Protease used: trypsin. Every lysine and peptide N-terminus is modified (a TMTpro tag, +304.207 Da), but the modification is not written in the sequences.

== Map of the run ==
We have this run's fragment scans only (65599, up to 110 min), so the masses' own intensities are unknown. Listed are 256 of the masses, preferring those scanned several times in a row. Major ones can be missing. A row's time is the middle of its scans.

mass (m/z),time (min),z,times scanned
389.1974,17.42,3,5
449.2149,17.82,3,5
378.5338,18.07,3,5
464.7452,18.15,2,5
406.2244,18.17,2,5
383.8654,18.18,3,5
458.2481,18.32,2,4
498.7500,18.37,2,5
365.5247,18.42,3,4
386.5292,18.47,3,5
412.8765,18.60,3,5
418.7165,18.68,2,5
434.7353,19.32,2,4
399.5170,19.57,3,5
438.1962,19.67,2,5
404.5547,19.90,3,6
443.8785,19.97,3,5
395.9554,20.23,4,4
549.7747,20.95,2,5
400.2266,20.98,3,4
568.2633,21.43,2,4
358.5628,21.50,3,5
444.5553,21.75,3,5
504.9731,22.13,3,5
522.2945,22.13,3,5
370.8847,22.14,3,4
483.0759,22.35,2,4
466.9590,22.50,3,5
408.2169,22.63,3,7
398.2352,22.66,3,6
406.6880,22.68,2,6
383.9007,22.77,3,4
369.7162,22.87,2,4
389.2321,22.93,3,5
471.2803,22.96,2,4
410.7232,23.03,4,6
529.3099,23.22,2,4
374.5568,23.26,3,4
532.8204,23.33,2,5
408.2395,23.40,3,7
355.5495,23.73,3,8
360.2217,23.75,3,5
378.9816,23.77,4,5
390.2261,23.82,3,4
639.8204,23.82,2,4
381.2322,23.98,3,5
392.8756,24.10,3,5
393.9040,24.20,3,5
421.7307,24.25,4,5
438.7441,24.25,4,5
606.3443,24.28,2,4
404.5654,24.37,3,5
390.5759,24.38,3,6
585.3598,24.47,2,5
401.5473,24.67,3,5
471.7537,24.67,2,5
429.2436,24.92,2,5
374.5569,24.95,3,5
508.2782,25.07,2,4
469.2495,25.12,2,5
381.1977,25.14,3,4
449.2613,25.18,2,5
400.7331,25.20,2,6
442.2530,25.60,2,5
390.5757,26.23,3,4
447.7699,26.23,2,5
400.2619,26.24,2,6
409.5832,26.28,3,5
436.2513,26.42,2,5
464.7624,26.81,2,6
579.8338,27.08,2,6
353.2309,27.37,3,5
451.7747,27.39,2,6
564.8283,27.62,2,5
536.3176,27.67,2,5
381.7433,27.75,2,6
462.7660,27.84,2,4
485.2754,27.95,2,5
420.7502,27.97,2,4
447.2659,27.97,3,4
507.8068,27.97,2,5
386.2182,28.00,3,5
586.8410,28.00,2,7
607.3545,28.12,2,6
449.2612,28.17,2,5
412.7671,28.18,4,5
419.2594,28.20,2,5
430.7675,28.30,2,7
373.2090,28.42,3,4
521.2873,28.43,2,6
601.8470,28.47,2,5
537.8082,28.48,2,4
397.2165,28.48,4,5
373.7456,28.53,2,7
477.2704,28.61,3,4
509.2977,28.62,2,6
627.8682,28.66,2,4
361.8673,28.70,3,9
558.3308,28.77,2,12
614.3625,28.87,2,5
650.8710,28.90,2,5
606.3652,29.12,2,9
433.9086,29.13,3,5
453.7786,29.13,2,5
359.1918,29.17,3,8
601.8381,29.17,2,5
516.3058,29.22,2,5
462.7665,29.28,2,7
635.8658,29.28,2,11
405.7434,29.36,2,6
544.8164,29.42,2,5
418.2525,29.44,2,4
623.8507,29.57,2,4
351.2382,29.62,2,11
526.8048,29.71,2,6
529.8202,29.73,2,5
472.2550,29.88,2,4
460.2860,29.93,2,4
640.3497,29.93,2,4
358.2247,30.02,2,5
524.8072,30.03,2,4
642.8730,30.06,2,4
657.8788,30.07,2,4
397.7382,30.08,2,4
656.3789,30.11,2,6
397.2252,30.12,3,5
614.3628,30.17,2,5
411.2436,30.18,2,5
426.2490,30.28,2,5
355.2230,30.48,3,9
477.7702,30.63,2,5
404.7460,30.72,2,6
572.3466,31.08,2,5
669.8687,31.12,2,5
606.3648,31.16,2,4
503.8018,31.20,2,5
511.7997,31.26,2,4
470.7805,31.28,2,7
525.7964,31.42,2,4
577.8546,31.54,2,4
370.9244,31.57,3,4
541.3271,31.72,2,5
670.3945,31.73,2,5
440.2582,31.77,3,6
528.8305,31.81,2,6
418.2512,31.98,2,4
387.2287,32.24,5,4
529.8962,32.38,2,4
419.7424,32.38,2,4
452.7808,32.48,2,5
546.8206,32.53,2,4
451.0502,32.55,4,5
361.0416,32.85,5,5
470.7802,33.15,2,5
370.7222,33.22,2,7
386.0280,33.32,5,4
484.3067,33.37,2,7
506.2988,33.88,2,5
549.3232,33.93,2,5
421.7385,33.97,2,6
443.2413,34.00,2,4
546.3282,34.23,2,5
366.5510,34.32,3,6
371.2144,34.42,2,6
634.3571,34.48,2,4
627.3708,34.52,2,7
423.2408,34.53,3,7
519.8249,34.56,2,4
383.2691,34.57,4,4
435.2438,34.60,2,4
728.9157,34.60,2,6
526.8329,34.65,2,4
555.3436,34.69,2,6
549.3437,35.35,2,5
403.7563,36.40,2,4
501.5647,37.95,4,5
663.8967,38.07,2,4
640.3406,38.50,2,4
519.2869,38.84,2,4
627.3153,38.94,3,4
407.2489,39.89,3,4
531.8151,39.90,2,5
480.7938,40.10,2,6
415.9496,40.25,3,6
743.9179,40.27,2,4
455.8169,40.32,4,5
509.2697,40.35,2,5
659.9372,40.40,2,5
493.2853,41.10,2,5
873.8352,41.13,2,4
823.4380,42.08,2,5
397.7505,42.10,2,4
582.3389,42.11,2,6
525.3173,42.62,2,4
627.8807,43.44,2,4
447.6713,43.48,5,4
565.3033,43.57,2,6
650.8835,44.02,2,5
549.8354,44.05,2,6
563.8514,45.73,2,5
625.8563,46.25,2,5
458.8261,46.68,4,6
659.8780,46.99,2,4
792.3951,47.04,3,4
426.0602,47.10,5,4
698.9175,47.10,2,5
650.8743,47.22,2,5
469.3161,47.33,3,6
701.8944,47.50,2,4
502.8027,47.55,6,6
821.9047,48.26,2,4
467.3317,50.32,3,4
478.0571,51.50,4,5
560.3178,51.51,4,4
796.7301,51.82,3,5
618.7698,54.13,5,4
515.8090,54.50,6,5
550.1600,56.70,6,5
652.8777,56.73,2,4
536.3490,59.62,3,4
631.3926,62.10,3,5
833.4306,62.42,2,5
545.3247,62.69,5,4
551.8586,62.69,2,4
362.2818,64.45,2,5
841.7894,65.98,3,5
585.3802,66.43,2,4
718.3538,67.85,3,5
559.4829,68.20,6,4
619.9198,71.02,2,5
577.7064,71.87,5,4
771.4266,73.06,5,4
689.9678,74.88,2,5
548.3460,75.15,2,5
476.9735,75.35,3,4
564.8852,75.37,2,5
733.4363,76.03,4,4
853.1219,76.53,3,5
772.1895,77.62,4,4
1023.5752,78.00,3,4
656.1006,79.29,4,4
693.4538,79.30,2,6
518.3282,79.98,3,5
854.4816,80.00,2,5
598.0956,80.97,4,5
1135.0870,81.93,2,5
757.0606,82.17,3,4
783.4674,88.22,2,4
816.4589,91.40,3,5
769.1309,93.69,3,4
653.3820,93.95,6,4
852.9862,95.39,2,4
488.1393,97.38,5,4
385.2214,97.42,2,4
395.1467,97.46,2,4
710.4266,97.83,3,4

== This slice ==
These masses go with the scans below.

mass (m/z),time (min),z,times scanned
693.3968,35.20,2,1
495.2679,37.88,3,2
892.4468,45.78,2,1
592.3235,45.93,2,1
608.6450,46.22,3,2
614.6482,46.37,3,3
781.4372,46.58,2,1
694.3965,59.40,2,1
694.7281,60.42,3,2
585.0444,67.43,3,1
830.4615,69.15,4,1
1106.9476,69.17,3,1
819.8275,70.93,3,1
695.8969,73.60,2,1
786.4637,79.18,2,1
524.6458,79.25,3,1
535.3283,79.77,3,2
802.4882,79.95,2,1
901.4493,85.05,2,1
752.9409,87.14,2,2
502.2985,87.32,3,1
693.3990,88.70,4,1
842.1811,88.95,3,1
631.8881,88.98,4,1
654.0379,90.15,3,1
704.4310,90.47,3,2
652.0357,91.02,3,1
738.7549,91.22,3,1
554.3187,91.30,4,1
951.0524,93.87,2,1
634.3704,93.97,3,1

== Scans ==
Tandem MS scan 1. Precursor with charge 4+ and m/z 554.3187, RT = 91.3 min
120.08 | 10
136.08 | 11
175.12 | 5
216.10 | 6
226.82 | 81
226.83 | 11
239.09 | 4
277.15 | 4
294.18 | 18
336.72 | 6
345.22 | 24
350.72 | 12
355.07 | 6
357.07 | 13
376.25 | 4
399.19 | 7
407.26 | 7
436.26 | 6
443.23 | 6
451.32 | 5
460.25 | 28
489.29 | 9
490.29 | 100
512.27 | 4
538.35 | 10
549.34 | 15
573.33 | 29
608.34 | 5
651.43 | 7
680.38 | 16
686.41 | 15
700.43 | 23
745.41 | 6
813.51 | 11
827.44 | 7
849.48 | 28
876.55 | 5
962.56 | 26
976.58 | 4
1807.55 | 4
Proposed peptide: MLMFPVSDLPQLSK
Chance of being right: 90%
Identified fragments:
imm F	120.08
b1	436.26
y1	451.32
y2	538.35
b2	549.34
y3	651.43
b3	680.38
b4	827.44
y5	876.55

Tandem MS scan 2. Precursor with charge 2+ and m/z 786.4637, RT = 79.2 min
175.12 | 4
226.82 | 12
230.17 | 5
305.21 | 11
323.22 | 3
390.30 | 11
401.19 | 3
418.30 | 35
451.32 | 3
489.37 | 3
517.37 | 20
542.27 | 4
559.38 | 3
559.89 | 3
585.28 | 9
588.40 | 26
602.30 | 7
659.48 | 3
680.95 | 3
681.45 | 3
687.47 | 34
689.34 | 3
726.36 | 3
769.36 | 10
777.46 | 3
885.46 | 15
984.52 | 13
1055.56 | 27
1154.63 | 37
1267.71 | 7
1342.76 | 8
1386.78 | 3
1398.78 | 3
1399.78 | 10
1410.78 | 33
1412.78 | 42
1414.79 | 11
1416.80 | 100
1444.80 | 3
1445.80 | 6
Proposed peptide: LVAVVPSPSWGR
Chance of being right: 99%
Identified fragments:
y1	175.12
cleaved tag	305.21
a1	390.30
y3-NH3	401.19
b1	418.30
a2	489.37
b2	517.37
y5-NH3	585.28
b3	588.40
y5	602.30
a4	659.48
b4	687.47
y6	689.34
y7-NH3	769.36
prec-H2O²⁺	777.46
y8	885.46
y9	984.52
y10	1055.56
y11	1154.63

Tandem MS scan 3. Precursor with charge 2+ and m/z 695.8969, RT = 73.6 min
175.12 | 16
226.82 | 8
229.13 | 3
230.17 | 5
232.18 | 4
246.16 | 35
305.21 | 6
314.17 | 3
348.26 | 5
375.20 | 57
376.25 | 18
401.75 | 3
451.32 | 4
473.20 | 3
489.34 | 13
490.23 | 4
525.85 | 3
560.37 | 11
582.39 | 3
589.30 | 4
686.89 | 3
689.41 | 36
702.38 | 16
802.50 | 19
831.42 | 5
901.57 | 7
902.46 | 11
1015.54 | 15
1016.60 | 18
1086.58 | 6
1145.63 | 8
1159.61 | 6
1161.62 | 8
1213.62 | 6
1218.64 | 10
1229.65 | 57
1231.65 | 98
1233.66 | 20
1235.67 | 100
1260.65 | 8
Proposed peptide: ALAEIVDEAR
Chance of being right: 99%
Identified fragments:
y1	175.12
y2-NH3	229.13
y2	246.16
cleaved tag	305.21
LAE internal	314.17
a1	348.26
y3	375.20
b1	376.25
y4-NH3	473.20
b2	489.34
y4	490.23
b3	560.37
y5	589.30
prec-H2O²⁺	686.89
b4	689.41
y6	702.38
b5	802.50
y7	831.42
b6	901.57
y8	902.46
y9	1015.54
b7	1016.60
b8	1145.63

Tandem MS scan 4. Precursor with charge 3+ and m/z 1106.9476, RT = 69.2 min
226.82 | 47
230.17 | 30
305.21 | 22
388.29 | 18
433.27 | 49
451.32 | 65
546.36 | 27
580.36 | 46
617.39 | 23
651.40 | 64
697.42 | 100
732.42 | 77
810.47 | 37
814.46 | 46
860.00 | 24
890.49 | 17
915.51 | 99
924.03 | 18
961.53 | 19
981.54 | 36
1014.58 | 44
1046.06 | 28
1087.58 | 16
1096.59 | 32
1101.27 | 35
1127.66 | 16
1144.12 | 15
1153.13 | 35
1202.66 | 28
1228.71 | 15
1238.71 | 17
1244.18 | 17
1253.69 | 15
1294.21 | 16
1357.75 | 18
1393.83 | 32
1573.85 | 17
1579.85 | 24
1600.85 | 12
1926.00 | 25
Proposed peptide: QLADGTAKPEVQDETLVTYAEK
Chance of being right: 99%
Identified fragments:
cleaved tag	305.21
b1	433.27
y1	451.32
b2	546.36
y2	580.36
b3	617.39
y3	651.40
b8²⁺	697.42
b4	732.42
b10²⁺	810.47
y4	814.46
b11²⁺	860.00
b6	890.49
y5	915.51
b12²⁺	924.03
b7	961.53
b13²⁺	981.54
y6	1014.58
b14²⁺	1046.06
b15-H2O²⁺	1087.58
b15²⁺	1096.59
prec-NH3³⁺	1101.27
y7	1127.66
b16-H2O²⁺	1144.12
b16²⁺	1153.13
b17²⁺	1202.66
y8	1228.71
b18-H2O²⁺	1244.18
y18²⁺	1294.21
y9	1357.75
b8	1393.83
y11	1600.85
y14	1926.00

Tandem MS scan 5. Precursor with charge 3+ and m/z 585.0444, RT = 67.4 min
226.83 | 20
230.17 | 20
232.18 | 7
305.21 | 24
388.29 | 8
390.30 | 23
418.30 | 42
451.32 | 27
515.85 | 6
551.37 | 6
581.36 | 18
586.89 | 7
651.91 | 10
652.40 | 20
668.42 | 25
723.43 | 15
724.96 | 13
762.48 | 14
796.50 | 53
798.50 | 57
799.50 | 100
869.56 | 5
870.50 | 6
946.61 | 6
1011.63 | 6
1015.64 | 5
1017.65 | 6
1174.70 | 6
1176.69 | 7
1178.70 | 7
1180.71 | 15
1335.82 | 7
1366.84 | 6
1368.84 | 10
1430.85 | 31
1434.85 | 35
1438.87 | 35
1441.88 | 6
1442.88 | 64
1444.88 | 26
Proposed peptide: IYAAFKK
Chance of being right: 99%
Identified fragments:
cleaved tag	305.21
a1	390.30
b1	418.30
y1	451.32
y3²⁺	515.85
y4²⁺	551.37
b2	581.36
y5²⁺	586.89
b6²⁺	651.91
b3	652.40
y6²⁺	668.42
b4	723.43
b5	870.50
y6	1335.82

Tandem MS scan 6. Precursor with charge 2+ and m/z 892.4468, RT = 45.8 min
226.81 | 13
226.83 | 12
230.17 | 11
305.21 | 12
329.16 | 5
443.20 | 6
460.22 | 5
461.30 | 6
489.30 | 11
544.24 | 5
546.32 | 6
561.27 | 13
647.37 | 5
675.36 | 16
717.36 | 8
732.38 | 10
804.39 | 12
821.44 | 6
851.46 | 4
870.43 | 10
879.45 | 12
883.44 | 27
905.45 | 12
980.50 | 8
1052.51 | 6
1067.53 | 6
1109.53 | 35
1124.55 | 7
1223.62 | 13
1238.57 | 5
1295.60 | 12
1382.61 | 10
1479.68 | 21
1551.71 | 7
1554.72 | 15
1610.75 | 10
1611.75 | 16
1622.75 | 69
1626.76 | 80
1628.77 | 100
Proposed peptide: PSGEGFTSGVTNNGR
Chance of being right: 99%
Identified fragments:
cleaved tag	305.21
y3-NH3	329.16
y4-NH3	443.20
y4	460.22
a2	461.30
b2	489.30
y5-NH3	544.24
b3	546.32
y5	561.27
a4	647.37
b4	675.36
y7	717.36
b5	732.38
y8	804.39
a6	851.46
b6	879.45
prec-H2O²⁺	883.44
y9	905.45
b7	980.50
y10	1052.51
b8	1067.53
y11	1109.53
b9	1124.55
b10	1223.62
y12	1238.57
y13	1295.60

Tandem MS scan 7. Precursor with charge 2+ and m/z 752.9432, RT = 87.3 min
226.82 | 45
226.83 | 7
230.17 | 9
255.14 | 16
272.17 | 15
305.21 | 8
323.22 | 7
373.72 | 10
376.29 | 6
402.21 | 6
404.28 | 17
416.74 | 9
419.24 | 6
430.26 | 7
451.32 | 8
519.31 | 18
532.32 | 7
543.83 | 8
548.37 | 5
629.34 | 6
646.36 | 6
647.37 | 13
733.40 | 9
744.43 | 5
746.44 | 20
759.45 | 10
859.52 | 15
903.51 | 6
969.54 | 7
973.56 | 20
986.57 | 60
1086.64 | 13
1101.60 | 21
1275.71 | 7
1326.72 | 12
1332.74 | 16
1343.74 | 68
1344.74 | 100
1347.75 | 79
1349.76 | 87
Proposed peptide: VDQVLNLFPR
Chance of being right: 99%
Identified fragments:
y2-NH3	255.14
y2	272.17
cleaved tag	305.21
a1	376.29
y3-NH3	402.21
b1	404.28
y3	419.24
b2	519.31
y4	532.32
y5-NH3	629.34
y5	646.36
b3	647.37
prec-NH3²⁺	744.43
b4	746.44
y6	759.45
b5	859.52
y8-NH3	969.54
b6	973.56
y8	986.57
b7	1086.64
y9	1101.60

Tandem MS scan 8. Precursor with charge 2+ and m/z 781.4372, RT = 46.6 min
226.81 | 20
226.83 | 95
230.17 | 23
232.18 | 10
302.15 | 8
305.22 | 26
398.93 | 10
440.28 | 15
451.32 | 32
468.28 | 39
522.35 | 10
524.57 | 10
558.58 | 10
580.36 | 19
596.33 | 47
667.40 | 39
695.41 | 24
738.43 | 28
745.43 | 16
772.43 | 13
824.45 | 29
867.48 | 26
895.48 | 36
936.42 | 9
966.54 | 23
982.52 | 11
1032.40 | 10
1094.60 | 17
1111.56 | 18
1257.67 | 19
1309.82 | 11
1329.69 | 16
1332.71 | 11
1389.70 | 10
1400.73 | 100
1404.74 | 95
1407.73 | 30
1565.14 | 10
Proposed peptide: YQVEASEK
Chance of being right: 99%
Identified fragments:
cleaved tag	305.22
a1	440.28
y1	451.32
b1	468.28
y2	580.36
b2	596.33
y3	667.40
b3	695.41
y4	738.43
prec-H2O²⁺	772.43
b4	824.45
y5	867.48
b5	895.48
y6	966.54
b6	982.52
y7	1094.60
b7	1111.56

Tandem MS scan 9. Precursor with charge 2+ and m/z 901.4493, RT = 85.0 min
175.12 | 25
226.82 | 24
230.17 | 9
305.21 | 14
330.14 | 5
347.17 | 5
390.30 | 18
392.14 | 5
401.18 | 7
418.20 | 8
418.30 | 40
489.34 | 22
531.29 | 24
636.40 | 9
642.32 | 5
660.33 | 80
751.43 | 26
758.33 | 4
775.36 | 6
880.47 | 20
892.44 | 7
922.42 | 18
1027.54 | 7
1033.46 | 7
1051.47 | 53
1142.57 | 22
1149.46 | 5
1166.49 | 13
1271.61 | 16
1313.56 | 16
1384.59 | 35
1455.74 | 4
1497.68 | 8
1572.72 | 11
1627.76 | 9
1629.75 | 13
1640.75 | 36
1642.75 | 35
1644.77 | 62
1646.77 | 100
Proposed peptide: LAFDEFDELAGDR
Chance of being right: 99%
Identified fragments:
y1	175.12
cleaved tag	305.21
y3-NH3	330.14
y3	347.17
a1	390.30
FDE internal	392.14
y4-NH3	401.18
y4	418.20
b1	418.30
b2	489.34
y5	531.29
b3	636.40
y6-H2O	642.32
y6	660.33
b4	751.43
y7-NH3	758.33
y7	775.36
b5	880.47
prec-H2O²⁺	892.44
y8	922.42
b6	1027.54
y9-H2O	1033.46
y9	1051.47
b7	1142.57
y10-NH3	1149.46
y10	1166.49
b8	1271.61
y11	1313.56
y12	1384.59
b10	1455.74
b12	1627.76

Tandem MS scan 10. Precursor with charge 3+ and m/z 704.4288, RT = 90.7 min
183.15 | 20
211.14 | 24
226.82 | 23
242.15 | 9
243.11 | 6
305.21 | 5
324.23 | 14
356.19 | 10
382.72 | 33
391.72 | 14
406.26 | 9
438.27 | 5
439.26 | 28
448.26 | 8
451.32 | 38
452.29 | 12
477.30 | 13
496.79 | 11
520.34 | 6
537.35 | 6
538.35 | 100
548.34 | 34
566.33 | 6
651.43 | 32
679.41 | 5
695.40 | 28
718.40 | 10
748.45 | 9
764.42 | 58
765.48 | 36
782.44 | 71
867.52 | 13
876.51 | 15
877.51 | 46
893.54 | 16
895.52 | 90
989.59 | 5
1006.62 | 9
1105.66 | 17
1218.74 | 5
Proposed peptide: TAAFSLPILQNLSK
Chance of being right: 99%
Identified fragments:
LP-CO internal	183.15
LP internal	211.14
LQ internal	242.15
QN internal	243.11
cleaved tag	305.21
LPI internal	324.23
LQN internal	356.19
b1	406.26
y5-H2O²⁺	438.27
y1	451.32
PILQ internal	452.29
b2	477.30
a3	520.34
y2	538.35
b3	548.34
PILQN internal	566.33
y3	651.43
PILQNL internal	679.41
b4	695.40
y4-NH3	748.45
b5-H2O	764.42
y4	765.48
b5	782.44
a6	867.52
y5-NH3	876.51
b6-H2O	877.51
y5	893.54
b6	895.52
y6-NH3	989.59
y6	1006.62
b8	1105.66
b9	1218.74

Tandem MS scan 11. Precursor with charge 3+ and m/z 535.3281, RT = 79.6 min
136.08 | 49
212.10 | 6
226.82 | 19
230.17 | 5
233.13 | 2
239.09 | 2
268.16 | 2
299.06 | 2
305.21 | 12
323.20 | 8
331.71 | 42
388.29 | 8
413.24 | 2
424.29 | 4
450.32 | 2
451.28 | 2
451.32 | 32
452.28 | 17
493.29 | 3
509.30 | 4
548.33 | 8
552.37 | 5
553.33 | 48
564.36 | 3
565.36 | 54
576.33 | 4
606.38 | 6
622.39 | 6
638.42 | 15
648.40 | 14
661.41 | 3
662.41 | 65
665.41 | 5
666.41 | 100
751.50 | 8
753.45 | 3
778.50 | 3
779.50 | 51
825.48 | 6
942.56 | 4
Proposed peptide: FTLIYPNK
Chance of being right: 99%
Identified fragments:
imm Y	136.08
PN internal	212.10
cleaved tag	305.21
y3-NH3²⁺	323.20
y3²⁺	331.71
y4²⁺	413.24
a1	424.29
y1	451.32
b1	452.28
y2-NH3	548.33
b2	553.33
y2	565.36
a3	638.42
b3-H2O	648.40
y3	662.41
b3	666.41
a4	751.50
b4	779.50
y4	825.48
b5	942.56

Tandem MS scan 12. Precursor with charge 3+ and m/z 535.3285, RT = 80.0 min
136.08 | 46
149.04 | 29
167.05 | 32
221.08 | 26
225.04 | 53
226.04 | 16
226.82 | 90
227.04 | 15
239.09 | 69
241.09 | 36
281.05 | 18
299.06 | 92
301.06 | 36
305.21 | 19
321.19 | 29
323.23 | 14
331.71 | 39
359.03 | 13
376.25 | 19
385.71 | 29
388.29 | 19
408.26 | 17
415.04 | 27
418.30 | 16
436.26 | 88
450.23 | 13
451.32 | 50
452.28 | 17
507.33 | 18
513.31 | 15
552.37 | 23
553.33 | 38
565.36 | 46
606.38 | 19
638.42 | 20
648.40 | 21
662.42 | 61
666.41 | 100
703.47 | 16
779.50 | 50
The same precursor as scan 11 and at about the same time. Shared peaks include that scan's b1, b2, b3, b4, y1, y2, y3 and y3²⁺.
Proposed peptide: FTLIYPNK
Chance of being right: 99%
Identified fragments:
imm Y	136.08
cleaved tag	305.21
y3²⁺	331.71
y1	451.32
b1	452.28
b2	553.33
y2	565.36
a3	638.42
b3-H2O	648.40
y3	662.42
b3	666.41
b4	779.50

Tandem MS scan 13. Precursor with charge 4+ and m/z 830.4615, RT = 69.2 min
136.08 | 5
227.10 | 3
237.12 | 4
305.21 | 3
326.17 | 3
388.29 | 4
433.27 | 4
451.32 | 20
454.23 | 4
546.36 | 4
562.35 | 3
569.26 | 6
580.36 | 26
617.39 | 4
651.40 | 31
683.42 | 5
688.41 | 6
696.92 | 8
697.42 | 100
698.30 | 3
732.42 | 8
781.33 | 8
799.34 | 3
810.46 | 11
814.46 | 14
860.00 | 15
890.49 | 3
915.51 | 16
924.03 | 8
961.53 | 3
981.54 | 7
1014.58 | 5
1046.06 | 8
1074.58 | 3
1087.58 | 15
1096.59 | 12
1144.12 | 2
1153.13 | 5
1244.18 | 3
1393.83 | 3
The same neutral mass as scan 4, at another charge and at about the same time. Shared peaks include scan 4's b15²⁺, b16²⁺, y1, y2, y3, y4, y5 and y6.
Proposed peptide: QLADGTAKPEVQDETLVTYAEK
Chance of being right: 99%
Identified fragments:
imm Y	136.08
PE internal	227.10
cleaved tag	305.21
PEV internal	326.17
b1	433.27
y1	451.32
PEVQ internal	454.23
b2	546.36
y2-H2O	562.35
PEVQD internal	569.26
y2	580.36
b3	617.39
y3	651.40
b8-H2O²⁺	688.41
b8²⁺	697.42
PEVQDE internal	698.30
b4	732.42
b10²⁺	810.46
y4	814.46
b11²⁺	860.00
b6	890.49
y5	915.51
b12²⁺	924.03
b7	961.53
b13²⁺	981.54
y6	1014.58
b14²⁺	1046.06
b15-H2O²⁺	1087.58
b15²⁺	1096.59
b16-H2O²⁺	1144.12
b16²⁺	1153.13
b18-H2O²⁺	1244.18
b8	1393.83

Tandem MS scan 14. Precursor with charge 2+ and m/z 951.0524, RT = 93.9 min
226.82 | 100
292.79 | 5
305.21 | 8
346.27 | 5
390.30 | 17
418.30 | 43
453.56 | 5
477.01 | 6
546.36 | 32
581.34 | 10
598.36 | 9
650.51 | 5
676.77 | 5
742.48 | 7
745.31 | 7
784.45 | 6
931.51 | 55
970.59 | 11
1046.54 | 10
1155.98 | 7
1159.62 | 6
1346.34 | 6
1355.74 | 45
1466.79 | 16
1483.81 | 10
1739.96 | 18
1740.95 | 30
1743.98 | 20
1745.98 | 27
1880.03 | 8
Proposed peptide: LQPVLDFWPLGGVR
Chance of being right: 99%
Identified fragments:
cleaved tag	305.21
a1	390.30
b1	418.30
b2	546.36
y6-NH3	581.34
y6	598.36
b4	742.48
y7	784.45
y8	931.51
b6	970.59
y9	1046.54
y10	1159.62
y12	1355.74
y13-NH3	1466.79
y13	1483.81

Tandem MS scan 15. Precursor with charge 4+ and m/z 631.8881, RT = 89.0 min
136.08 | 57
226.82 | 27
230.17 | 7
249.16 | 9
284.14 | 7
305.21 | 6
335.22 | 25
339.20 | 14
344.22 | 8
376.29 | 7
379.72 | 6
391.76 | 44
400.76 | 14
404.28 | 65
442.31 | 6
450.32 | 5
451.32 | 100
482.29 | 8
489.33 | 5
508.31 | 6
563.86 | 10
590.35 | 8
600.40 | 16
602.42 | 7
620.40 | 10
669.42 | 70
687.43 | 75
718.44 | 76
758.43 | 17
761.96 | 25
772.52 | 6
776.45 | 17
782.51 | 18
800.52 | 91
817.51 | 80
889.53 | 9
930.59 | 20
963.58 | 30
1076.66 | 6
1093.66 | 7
Proposed peptide: LDGVSLLPWLQDKK
Chance of being right: 99%
Identified fragments:
cleaved tag	305.21
y2²⁺	442.31
y1	451.32
y7³⁺	508.31
y4²⁺	563.86
b3	590.35
y5²⁺	620.40
b5-H2O	758.43
y7²⁺	761.96
b5	776.45
b6	889.53

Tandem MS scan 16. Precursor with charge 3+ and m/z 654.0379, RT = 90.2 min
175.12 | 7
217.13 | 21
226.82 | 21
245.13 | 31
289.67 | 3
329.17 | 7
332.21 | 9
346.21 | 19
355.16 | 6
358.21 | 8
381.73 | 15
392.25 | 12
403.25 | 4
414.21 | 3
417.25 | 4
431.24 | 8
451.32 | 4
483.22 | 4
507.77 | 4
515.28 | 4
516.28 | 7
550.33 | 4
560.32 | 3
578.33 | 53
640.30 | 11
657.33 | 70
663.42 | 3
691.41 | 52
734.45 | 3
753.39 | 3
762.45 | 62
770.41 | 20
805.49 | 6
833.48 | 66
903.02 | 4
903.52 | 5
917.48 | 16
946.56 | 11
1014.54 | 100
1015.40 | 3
Proposed peptide: SWIAAIPFLPEQQR
Chance of being right: 99%
Identified fragments:
y1	175.12
PF-CO internal	217.13
PF internal	245.13
y5²⁺	329.17
PEQ internal	355.16
IPF internal	358.21
b1	392.25
y3-NH3	414.21
y3	431.24
PEQQ internal	483.22
y8²⁺	507.77
a2	550.33
b2-H2O	560.32
b2	578.33
y5-NH3	640.30
y5	657.33
a3	663.42
b3	691.41
a4	734.45
y6-NH3	753.39
b4	762.45
y6	770.41
a5	805.49
b5	833.48
y7	917.48
b6	946.56
y8	1014.54

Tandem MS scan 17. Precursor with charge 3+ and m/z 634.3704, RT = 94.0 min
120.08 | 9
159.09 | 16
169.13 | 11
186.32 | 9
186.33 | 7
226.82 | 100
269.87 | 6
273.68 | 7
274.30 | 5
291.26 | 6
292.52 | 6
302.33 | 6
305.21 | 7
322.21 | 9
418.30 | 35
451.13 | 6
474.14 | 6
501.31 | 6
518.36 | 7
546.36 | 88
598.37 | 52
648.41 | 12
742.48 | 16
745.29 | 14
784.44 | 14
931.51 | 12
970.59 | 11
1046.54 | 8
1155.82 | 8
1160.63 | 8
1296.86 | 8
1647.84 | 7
Same neutral mass as scan 14, in a different charge state and at about the same time. Shared peaks include scan 14's b1, b2, b4, b6, y6, y7, y8 and y9.
Proposed peptide: LQPVLDFWPLGGVR
Chance of being right: 99%
Identified fragments:
imm F	120.08
imm W	159.09
cleaved tag	305.21
b1	418.30
y5	501.31
a2	518.36
b2	546.36
y6	598.37
b4	742.48
y7	784.44
y8	931.51
b6	970.59
y9	1046.54

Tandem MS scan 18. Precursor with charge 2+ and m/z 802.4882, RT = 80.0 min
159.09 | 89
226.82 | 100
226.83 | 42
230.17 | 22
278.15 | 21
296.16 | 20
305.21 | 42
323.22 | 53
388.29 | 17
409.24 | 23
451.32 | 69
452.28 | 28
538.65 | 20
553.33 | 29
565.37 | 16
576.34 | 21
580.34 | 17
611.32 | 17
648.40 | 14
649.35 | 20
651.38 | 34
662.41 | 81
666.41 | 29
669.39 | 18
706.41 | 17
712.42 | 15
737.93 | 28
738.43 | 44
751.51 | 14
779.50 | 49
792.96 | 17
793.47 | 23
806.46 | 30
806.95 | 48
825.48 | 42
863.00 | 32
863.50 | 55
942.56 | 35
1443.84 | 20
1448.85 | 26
The same neutral mass as scan 11, at another charge and at about the same time. Shared peaks include that scan's b2, b3, b4, b5, y1, y2, y3 and y4.
Proposed peptide: FTLIYPNK
Chance of being right: 99%
Identified fragments:
cleaved tag	305.21
y1	451.32
b1	452.28
b2	553.33
y2	565.37
b3-H2O	648.40
y3	662.41
b3	666.41
a4	751.51
b4	779.50
y4	825.48
b5	942.56

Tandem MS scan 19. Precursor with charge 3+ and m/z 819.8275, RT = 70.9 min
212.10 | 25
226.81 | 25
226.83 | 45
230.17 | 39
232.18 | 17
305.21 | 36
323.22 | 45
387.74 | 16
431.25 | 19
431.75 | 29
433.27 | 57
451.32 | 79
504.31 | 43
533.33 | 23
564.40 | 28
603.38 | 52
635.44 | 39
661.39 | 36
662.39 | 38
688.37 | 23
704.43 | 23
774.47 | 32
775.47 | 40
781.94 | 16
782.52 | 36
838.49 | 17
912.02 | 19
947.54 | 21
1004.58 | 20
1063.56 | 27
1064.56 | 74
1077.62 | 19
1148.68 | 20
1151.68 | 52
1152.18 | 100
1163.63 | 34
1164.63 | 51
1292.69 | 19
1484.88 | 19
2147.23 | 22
Proposed peptide: no reliable match

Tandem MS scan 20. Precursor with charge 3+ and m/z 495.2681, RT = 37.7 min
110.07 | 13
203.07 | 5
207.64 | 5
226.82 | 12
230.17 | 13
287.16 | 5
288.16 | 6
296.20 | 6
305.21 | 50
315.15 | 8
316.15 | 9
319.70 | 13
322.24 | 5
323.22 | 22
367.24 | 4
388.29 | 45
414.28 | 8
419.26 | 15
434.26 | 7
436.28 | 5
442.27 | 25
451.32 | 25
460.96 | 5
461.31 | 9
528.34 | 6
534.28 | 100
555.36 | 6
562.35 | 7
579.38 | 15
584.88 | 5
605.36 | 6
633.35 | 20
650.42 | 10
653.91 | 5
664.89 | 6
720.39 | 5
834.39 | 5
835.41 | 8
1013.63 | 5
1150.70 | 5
Proposed peptide: NDVSDSE[-18.0106]K
Chance of being right: 50%
Other candidates: NDVSDS[-18.0106]EK [30%]; NDVSD[-18.0106]SEK [5%]
Identified fragments for the leading candidate:
cleaved tag	305.21
b1	419.26
y1	451.32
b2	534.28
y2	562.35
a3	605.36
b3	633.35
b4	720.39
b5	835.41

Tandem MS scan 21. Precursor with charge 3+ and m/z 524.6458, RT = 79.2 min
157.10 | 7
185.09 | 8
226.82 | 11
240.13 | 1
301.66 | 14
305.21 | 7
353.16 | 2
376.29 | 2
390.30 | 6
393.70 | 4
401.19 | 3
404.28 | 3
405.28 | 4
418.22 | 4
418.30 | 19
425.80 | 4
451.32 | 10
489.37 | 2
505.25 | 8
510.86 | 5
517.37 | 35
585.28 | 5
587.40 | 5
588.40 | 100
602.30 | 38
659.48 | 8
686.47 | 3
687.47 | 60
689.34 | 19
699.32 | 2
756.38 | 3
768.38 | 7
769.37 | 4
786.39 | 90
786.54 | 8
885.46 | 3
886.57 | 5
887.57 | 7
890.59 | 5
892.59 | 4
The same neutral mass as scan 2, at another charge and at about the same time. Shared peaks include scan 2's b1, b2, b3, b4, y5, y6 and y8.
Proposed peptide: LVAVVPSPSWGR
Chance of being right: 99%
Identified fragments:
PS-CO internal	157.10
PS internal	185.09
y5²⁺	301.66
cleaved tag	305.21
a1	390.30
y7²⁺	393.70
y3-NH3	401.19
y3	418.22
b1	418.30
a2	489.37
y4	505.25
b2	517.37
y5-NH3	585.28
b3	588.40
y5	602.30
a4	659.48
b4	687.47
y6	689.34
y7-H2O	768.38
y7-NH3	769.37
y7	786.39
b5	786.54
y8	885.46

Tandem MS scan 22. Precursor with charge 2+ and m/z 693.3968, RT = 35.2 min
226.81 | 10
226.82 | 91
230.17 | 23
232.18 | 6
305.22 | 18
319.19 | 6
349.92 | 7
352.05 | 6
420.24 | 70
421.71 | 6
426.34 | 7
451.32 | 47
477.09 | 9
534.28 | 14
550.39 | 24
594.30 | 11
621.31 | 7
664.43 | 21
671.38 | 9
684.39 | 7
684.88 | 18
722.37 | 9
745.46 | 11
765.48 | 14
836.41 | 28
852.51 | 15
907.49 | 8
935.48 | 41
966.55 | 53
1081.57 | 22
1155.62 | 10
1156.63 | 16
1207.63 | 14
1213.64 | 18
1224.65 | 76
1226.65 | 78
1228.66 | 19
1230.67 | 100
Proposed peptide: N[+0.9840]NSTNVK
Chance of being right: 99%
Identified fragments:
cleaved tag	305.22
b1	420.24
y1	451.32
b2	534.28
y2	550.39
b3	621.31
y3	664.43
prec-H2O²⁺	684.39
prec-NH3²⁺	684.88
b4	722.37
y4	765.48
b5	836.41
y5	852.51
b6	935.48
y6	966.55

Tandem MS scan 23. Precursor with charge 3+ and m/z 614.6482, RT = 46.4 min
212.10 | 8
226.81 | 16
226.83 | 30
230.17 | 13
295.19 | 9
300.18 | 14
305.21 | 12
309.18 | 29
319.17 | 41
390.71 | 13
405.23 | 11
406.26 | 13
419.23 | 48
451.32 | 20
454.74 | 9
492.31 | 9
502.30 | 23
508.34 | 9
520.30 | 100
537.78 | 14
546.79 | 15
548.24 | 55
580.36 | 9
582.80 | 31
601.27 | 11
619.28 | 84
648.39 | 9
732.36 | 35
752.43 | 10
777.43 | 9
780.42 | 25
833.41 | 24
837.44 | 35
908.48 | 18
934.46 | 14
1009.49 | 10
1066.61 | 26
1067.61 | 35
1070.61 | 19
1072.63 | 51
Proposed peptide: GGTPYGATTIAGGDGSR
Chance of being right: 99%
Identified fragments:
cleaved tag	305.21
y3	319.17
a3	492.31
b3-H2O	502.30
b3	520.30
y6	548.24
y7-H2O	601.27
y7	619.28
y8	732.36
a5	752.43
b5	780.42
y9	833.41
b6	837.44
b7	908.48
y10	934.46

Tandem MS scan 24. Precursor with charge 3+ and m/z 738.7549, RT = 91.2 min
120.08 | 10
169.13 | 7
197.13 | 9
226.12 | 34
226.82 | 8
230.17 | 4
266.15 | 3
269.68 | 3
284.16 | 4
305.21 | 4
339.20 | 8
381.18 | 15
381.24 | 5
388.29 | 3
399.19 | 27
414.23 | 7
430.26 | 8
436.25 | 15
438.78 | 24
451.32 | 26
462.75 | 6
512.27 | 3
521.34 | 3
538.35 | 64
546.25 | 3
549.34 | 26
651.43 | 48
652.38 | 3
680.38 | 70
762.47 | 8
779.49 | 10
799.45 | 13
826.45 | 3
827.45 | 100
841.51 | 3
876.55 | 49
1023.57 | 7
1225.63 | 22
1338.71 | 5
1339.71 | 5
Same neutral mass as scan 1, at another charge and at about the same time. Recurring here: scan 1's b1, b2, b3, b4, y1, y2, y3 and y5.
Proposed peptide: MLMFPVSDLPQLSK
Chance of being right: 99%
Identified fragments:
imm F	120.08
PV-CO internal	169.13
PV internal	197.13
PQ internal	226.12
PVS-H2O internal	266.15
y2²⁺	269.68
PVS internal	284.16
cleaved tag	305.21
LPQ internal	339.20
y4-H2O²⁺	381.24
PVSD internal	399.19
y5-NH3²⁺	430.26
b1	436.25
y5²⁺	438.78
y1	451.32
PVSDL internal	512.27
a2	521.34
y2	538.35
b2	549.34
y3	651.43
a3	652.38
b3	680.38
y4-NH3	762.47
y4	779.49
a4	799.45
b4	827.45
y5	876.55
b6	1023.57
b8	1225.63
b9	1338.71
b9 iso1	1339.71

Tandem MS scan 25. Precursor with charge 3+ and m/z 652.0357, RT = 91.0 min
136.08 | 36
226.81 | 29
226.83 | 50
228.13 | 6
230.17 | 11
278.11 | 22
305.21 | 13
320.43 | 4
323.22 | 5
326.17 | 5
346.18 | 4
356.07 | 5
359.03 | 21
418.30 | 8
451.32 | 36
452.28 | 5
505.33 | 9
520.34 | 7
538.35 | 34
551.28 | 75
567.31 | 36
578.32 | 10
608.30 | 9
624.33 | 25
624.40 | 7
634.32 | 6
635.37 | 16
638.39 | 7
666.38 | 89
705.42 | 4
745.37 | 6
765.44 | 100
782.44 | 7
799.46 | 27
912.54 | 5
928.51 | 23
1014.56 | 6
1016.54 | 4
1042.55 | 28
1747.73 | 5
Proposed peptide: FDVVYNLFNSK
Chance of being right: 99%
Identified fragments:
imm Y	136.08
NL internal	228.13
YN internal	278.11
cleaved tag	305.21
y1	451.32
b1	452.28
y2-H2O	520.34
y2	538.35
b2	567.31
y3-NH3	635.37
a3	638.39
b3	666.38
b4	765.44
y4-NH3	782.44
y4	799.46
y5	912.54
b5	928.51
a6	1014.56
b6	1042.55

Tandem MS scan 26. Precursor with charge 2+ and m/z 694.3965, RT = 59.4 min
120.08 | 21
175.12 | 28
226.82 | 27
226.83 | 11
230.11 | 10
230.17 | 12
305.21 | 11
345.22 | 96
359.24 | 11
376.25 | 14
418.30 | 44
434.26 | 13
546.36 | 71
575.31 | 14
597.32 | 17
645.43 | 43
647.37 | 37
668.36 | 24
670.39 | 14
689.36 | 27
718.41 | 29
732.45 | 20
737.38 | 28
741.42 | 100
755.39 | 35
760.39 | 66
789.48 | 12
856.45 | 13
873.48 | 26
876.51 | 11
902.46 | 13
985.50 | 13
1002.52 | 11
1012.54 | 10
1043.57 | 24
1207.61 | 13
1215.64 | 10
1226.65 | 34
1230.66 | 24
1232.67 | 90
Proposed peptide: AGVDAPIDIGR
Chance of being right: 99%
Identified fragments:
y1	175.12
cleaved tag	305.21
y3	345.22
b1	376.25
b4	647.37
y6	670.39
b5	718.41
y7	741.42
y8	856.45
y10	1012.54
b8	1043.57
Likely also present: IQVSGSSDEIANSELAR, charge 3, m/z 694.03; its peaks: y3 359.24, b2 546.36, y5 575.31, b3 645.43, y6 689.36, b4 732.45, y7 760.39, b5 789.48, y8 873.48, b6 876.51, y9 1002.52, b9 1207.61

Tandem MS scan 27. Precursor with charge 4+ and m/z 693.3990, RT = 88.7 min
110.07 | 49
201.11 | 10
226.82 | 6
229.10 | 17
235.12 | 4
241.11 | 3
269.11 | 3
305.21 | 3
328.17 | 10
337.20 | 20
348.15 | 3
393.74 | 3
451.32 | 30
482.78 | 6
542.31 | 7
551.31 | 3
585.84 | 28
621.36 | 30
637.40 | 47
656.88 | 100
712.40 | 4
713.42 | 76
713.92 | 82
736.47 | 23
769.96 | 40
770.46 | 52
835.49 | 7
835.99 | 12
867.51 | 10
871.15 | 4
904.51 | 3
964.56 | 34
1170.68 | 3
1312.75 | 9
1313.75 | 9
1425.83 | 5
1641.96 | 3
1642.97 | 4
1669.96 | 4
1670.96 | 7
Proposed peptide: RPDIVGLDAAILMHPMVWK
Chance of being right: 99%
Identified fragments:
imm H	110.07
PM-CO internal	201.11
PM internal	229.10
HP internal	235.12
MH-CO internal	241.11
MH internal	269.11
cleaved tag	305.21
PMV internal	328.17
b3²⁺	337.20
b4²⁺	393.74
y1	451.32
y5²⁺	482.78
y6²⁺	551.31
b8²⁺	585.84
b9²⁺	621.36
y2	637.40
b10²⁺	656.88
b11²⁺	713.42
b11²⁺ iso1	713.92
y3	736.47
b12²⁺	769.96
b12²⁺ iso1	770.46
b13²⁺	835.49
b13²⁺ iso1	835.99
y4	867.51
y5	964.56
b8	1170.68
b10	1312.75
b10 iso1	1313.75
b11	1425.83
a13	1641.96
a13 iso1	1642.97
b13	1669.96
b13 iso1	1670.96

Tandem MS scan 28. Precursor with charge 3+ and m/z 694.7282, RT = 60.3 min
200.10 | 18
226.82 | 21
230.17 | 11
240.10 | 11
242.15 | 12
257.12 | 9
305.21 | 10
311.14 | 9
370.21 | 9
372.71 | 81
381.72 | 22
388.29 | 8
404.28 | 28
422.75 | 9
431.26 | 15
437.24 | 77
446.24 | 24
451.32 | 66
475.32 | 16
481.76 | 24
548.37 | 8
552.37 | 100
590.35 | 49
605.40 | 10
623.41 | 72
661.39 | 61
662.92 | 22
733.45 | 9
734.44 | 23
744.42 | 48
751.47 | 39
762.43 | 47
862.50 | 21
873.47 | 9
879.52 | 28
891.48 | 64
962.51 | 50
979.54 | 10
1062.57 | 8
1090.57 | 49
Proposed peptide: VADATEAQIQQATK
Chance of being right: 99%
Identified fragments:
AQ internal	200.10
QI internal	242.15
QQ internal	257.12
cleaved tag	305.21
QIQ internal	370.21
b1	404.28
y5-H2O²⁺	431.26
y1	451.32
b2	475.32
y2	552.37
b3	590.35
y3-H2O	605.40
y3	623.41
b4	661.39
y4-H2O	733.45
y4-NH3	734.44
b5-H2O	744.42
y4	751.47
b5	762.43
y5-NH3	862.50
b6-H2O	873.47
y5	879.52
b6	891.48
b7	962.51
a8	1062.57
b8	1090.57

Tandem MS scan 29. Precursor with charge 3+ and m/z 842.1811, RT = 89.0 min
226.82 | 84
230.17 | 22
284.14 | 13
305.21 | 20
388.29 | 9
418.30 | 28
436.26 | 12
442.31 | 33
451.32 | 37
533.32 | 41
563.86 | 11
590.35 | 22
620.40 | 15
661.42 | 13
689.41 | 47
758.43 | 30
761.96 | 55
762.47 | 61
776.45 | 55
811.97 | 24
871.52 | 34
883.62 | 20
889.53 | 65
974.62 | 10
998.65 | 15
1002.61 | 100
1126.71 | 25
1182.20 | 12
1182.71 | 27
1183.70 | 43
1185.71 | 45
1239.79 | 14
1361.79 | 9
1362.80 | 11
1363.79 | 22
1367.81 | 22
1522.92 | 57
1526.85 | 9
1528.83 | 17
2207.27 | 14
The same neutral mass as scan 15, in a different charge state and at about the same time. Shared peaks include scan 15's b3, b5, b6, y1, y2²⁺, y4²⁺, y5²⁺ and y7²⁺.
Proposed peptide: LDGVSLLPWLQDKK
Chance of being right: 99%
Identified fragments:
PW internal	284.14
cleaved tag	305.21
b1	418.30
y2²⁺	442.31
y1	451.32
b2	533.32
y4²⁺	563.86
b3	590.35
y5²⁺	620.40
b4	689.41
b5-H2O	758.43
y7²⁺	761.96
y7²⁺ iso1	762.47
b5	776.45
b6-H2O	871.52
y2	883.62
b6	889.53
a7	974.62
y3	998.65
b7	1002.61
y4	1126.71
y5	1239.79
y7	1522.92

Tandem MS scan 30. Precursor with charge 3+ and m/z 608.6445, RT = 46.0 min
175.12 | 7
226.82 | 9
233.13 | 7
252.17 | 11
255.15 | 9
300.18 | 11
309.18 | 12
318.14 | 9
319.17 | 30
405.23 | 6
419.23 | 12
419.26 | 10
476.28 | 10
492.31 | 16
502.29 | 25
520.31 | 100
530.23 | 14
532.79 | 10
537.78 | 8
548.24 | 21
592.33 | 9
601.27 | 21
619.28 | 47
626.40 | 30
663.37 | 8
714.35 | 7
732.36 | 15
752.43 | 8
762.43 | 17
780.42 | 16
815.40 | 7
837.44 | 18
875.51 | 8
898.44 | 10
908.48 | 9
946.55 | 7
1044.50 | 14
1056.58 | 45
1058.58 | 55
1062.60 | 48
Compared with scan 23, the neutral mass is about 18.01 Da lighter. Recurring here: scan 23's b3, b5, b6, b7, y3, y6, y7 and y8. Shifted by that mass: that scan's y9 to 815.40.
Proposed peptide: GGTPYGATT[-18.0106]IAGGDGSR
Chance of being right: 70%
Other candidates: GGTPYGAT[-18.0106]TIAGGDGSR [20%]
Identified fragments for the leading candidate:
y1	175.12
PYG internal	318.14
y3	319.17
b2	419.26
a3	492.31
b3-H2O	502.29
b3	520.31
y6-H2O	530.23
y6	548.24
y7-H2O	601.27
y7	619.28
y8-H2O	714.35
y8	732.36
a5	752.43
b5	780.42
y9	815.40
b6	837.44
y10-H2O	898.44
b7	908.48
y12	1044.50

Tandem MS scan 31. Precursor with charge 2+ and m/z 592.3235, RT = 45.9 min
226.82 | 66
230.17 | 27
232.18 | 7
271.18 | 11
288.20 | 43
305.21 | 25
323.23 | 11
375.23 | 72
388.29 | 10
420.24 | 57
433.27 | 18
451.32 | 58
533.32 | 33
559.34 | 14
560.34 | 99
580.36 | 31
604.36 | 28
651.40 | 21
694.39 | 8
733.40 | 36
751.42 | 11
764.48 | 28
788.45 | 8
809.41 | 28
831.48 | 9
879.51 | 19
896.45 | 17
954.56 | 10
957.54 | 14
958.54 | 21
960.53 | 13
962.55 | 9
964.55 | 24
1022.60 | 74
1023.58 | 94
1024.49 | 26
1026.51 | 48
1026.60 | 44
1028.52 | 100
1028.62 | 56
Proposed peptide: QFNDSLR
Chance of being right: 90%
Identified fragments:
y2-NH3	271.18
y2	288.20
cleaved tag	305.21
y3	375.23
b1	433.27
b3	694.39
b4	809.41
b5	896.45

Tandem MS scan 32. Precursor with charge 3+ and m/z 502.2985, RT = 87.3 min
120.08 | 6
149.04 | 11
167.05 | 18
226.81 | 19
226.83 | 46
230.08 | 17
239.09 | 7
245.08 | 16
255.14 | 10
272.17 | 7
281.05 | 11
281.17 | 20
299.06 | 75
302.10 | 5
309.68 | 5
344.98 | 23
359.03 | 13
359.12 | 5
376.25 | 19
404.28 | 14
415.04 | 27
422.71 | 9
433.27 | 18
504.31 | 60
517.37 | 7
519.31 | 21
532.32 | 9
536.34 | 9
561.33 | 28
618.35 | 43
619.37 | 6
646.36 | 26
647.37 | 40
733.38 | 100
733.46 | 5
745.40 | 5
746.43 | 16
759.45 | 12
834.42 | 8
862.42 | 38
The same neutral mass as scan 7, in a different charge state and at about the same time. The peaks in common include that scan's b1, b2, b3, b4, y2, y4, y5 and y6.
Proposed peptide: VDQVLNLFPR
Chance of being right: 99%
Identified fragments:
imm F	120.08
y2-NH3	255.14
y2	272.17
b1	404.28
b2	519.31
y4	532.32
a3	619.37
y5	646.36
b3	647.37
b4	746.43
y6	759.45

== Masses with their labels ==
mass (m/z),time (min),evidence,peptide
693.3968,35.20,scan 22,N[+0.9840]NSTNVK
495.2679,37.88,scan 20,NDVSDSE[-18.0106]K (site uncertain)
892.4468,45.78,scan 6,PSGEGFTSGVTNNGR
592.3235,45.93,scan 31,QFNDSLR
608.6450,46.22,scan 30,GGTPYGATT[-18.0106]IAGGDGSR (site uncertain)
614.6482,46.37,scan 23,GGTPYGATTIAGGDGSR
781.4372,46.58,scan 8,YQVEASEK
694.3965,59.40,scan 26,AGVDAPIDIGR
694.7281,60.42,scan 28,VADATEAQIQQATK
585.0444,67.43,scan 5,IYAAFKK
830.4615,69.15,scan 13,QLADGTAKPEVQDETLVTYAEK
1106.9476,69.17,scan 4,QLADGTAKPEVQDETLVTYAEK
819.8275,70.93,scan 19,unknown
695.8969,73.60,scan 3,ALAEIVDEAR
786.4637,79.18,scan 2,LVAVVPSPSWGR
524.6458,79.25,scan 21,LVAVVPSPSWGR
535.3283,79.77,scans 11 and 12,FTLIYPNK
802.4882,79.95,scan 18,FTLIYPNK
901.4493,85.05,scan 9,LAFDEFDELAGDR
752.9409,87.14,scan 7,VDQVLNLFPR
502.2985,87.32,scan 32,VDQVLNLFPR
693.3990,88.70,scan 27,RPDIVGLDAAILMHPMVWK
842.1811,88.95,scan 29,LDGVSLLPWLQDKK
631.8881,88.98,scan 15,LDGVSLLPWLQDKK
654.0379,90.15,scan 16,SWIAAIPFLPEQQR
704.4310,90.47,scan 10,TAAFSLPILQNLSK
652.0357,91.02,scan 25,FDVVYNLFNSK
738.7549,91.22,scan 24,MLMFPVSDLPQLSK
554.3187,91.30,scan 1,MLMFPVSDLPQLSK
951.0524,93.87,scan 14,LQPVLDFWPLGGVR
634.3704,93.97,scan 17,LQPVLDFWPLGGVR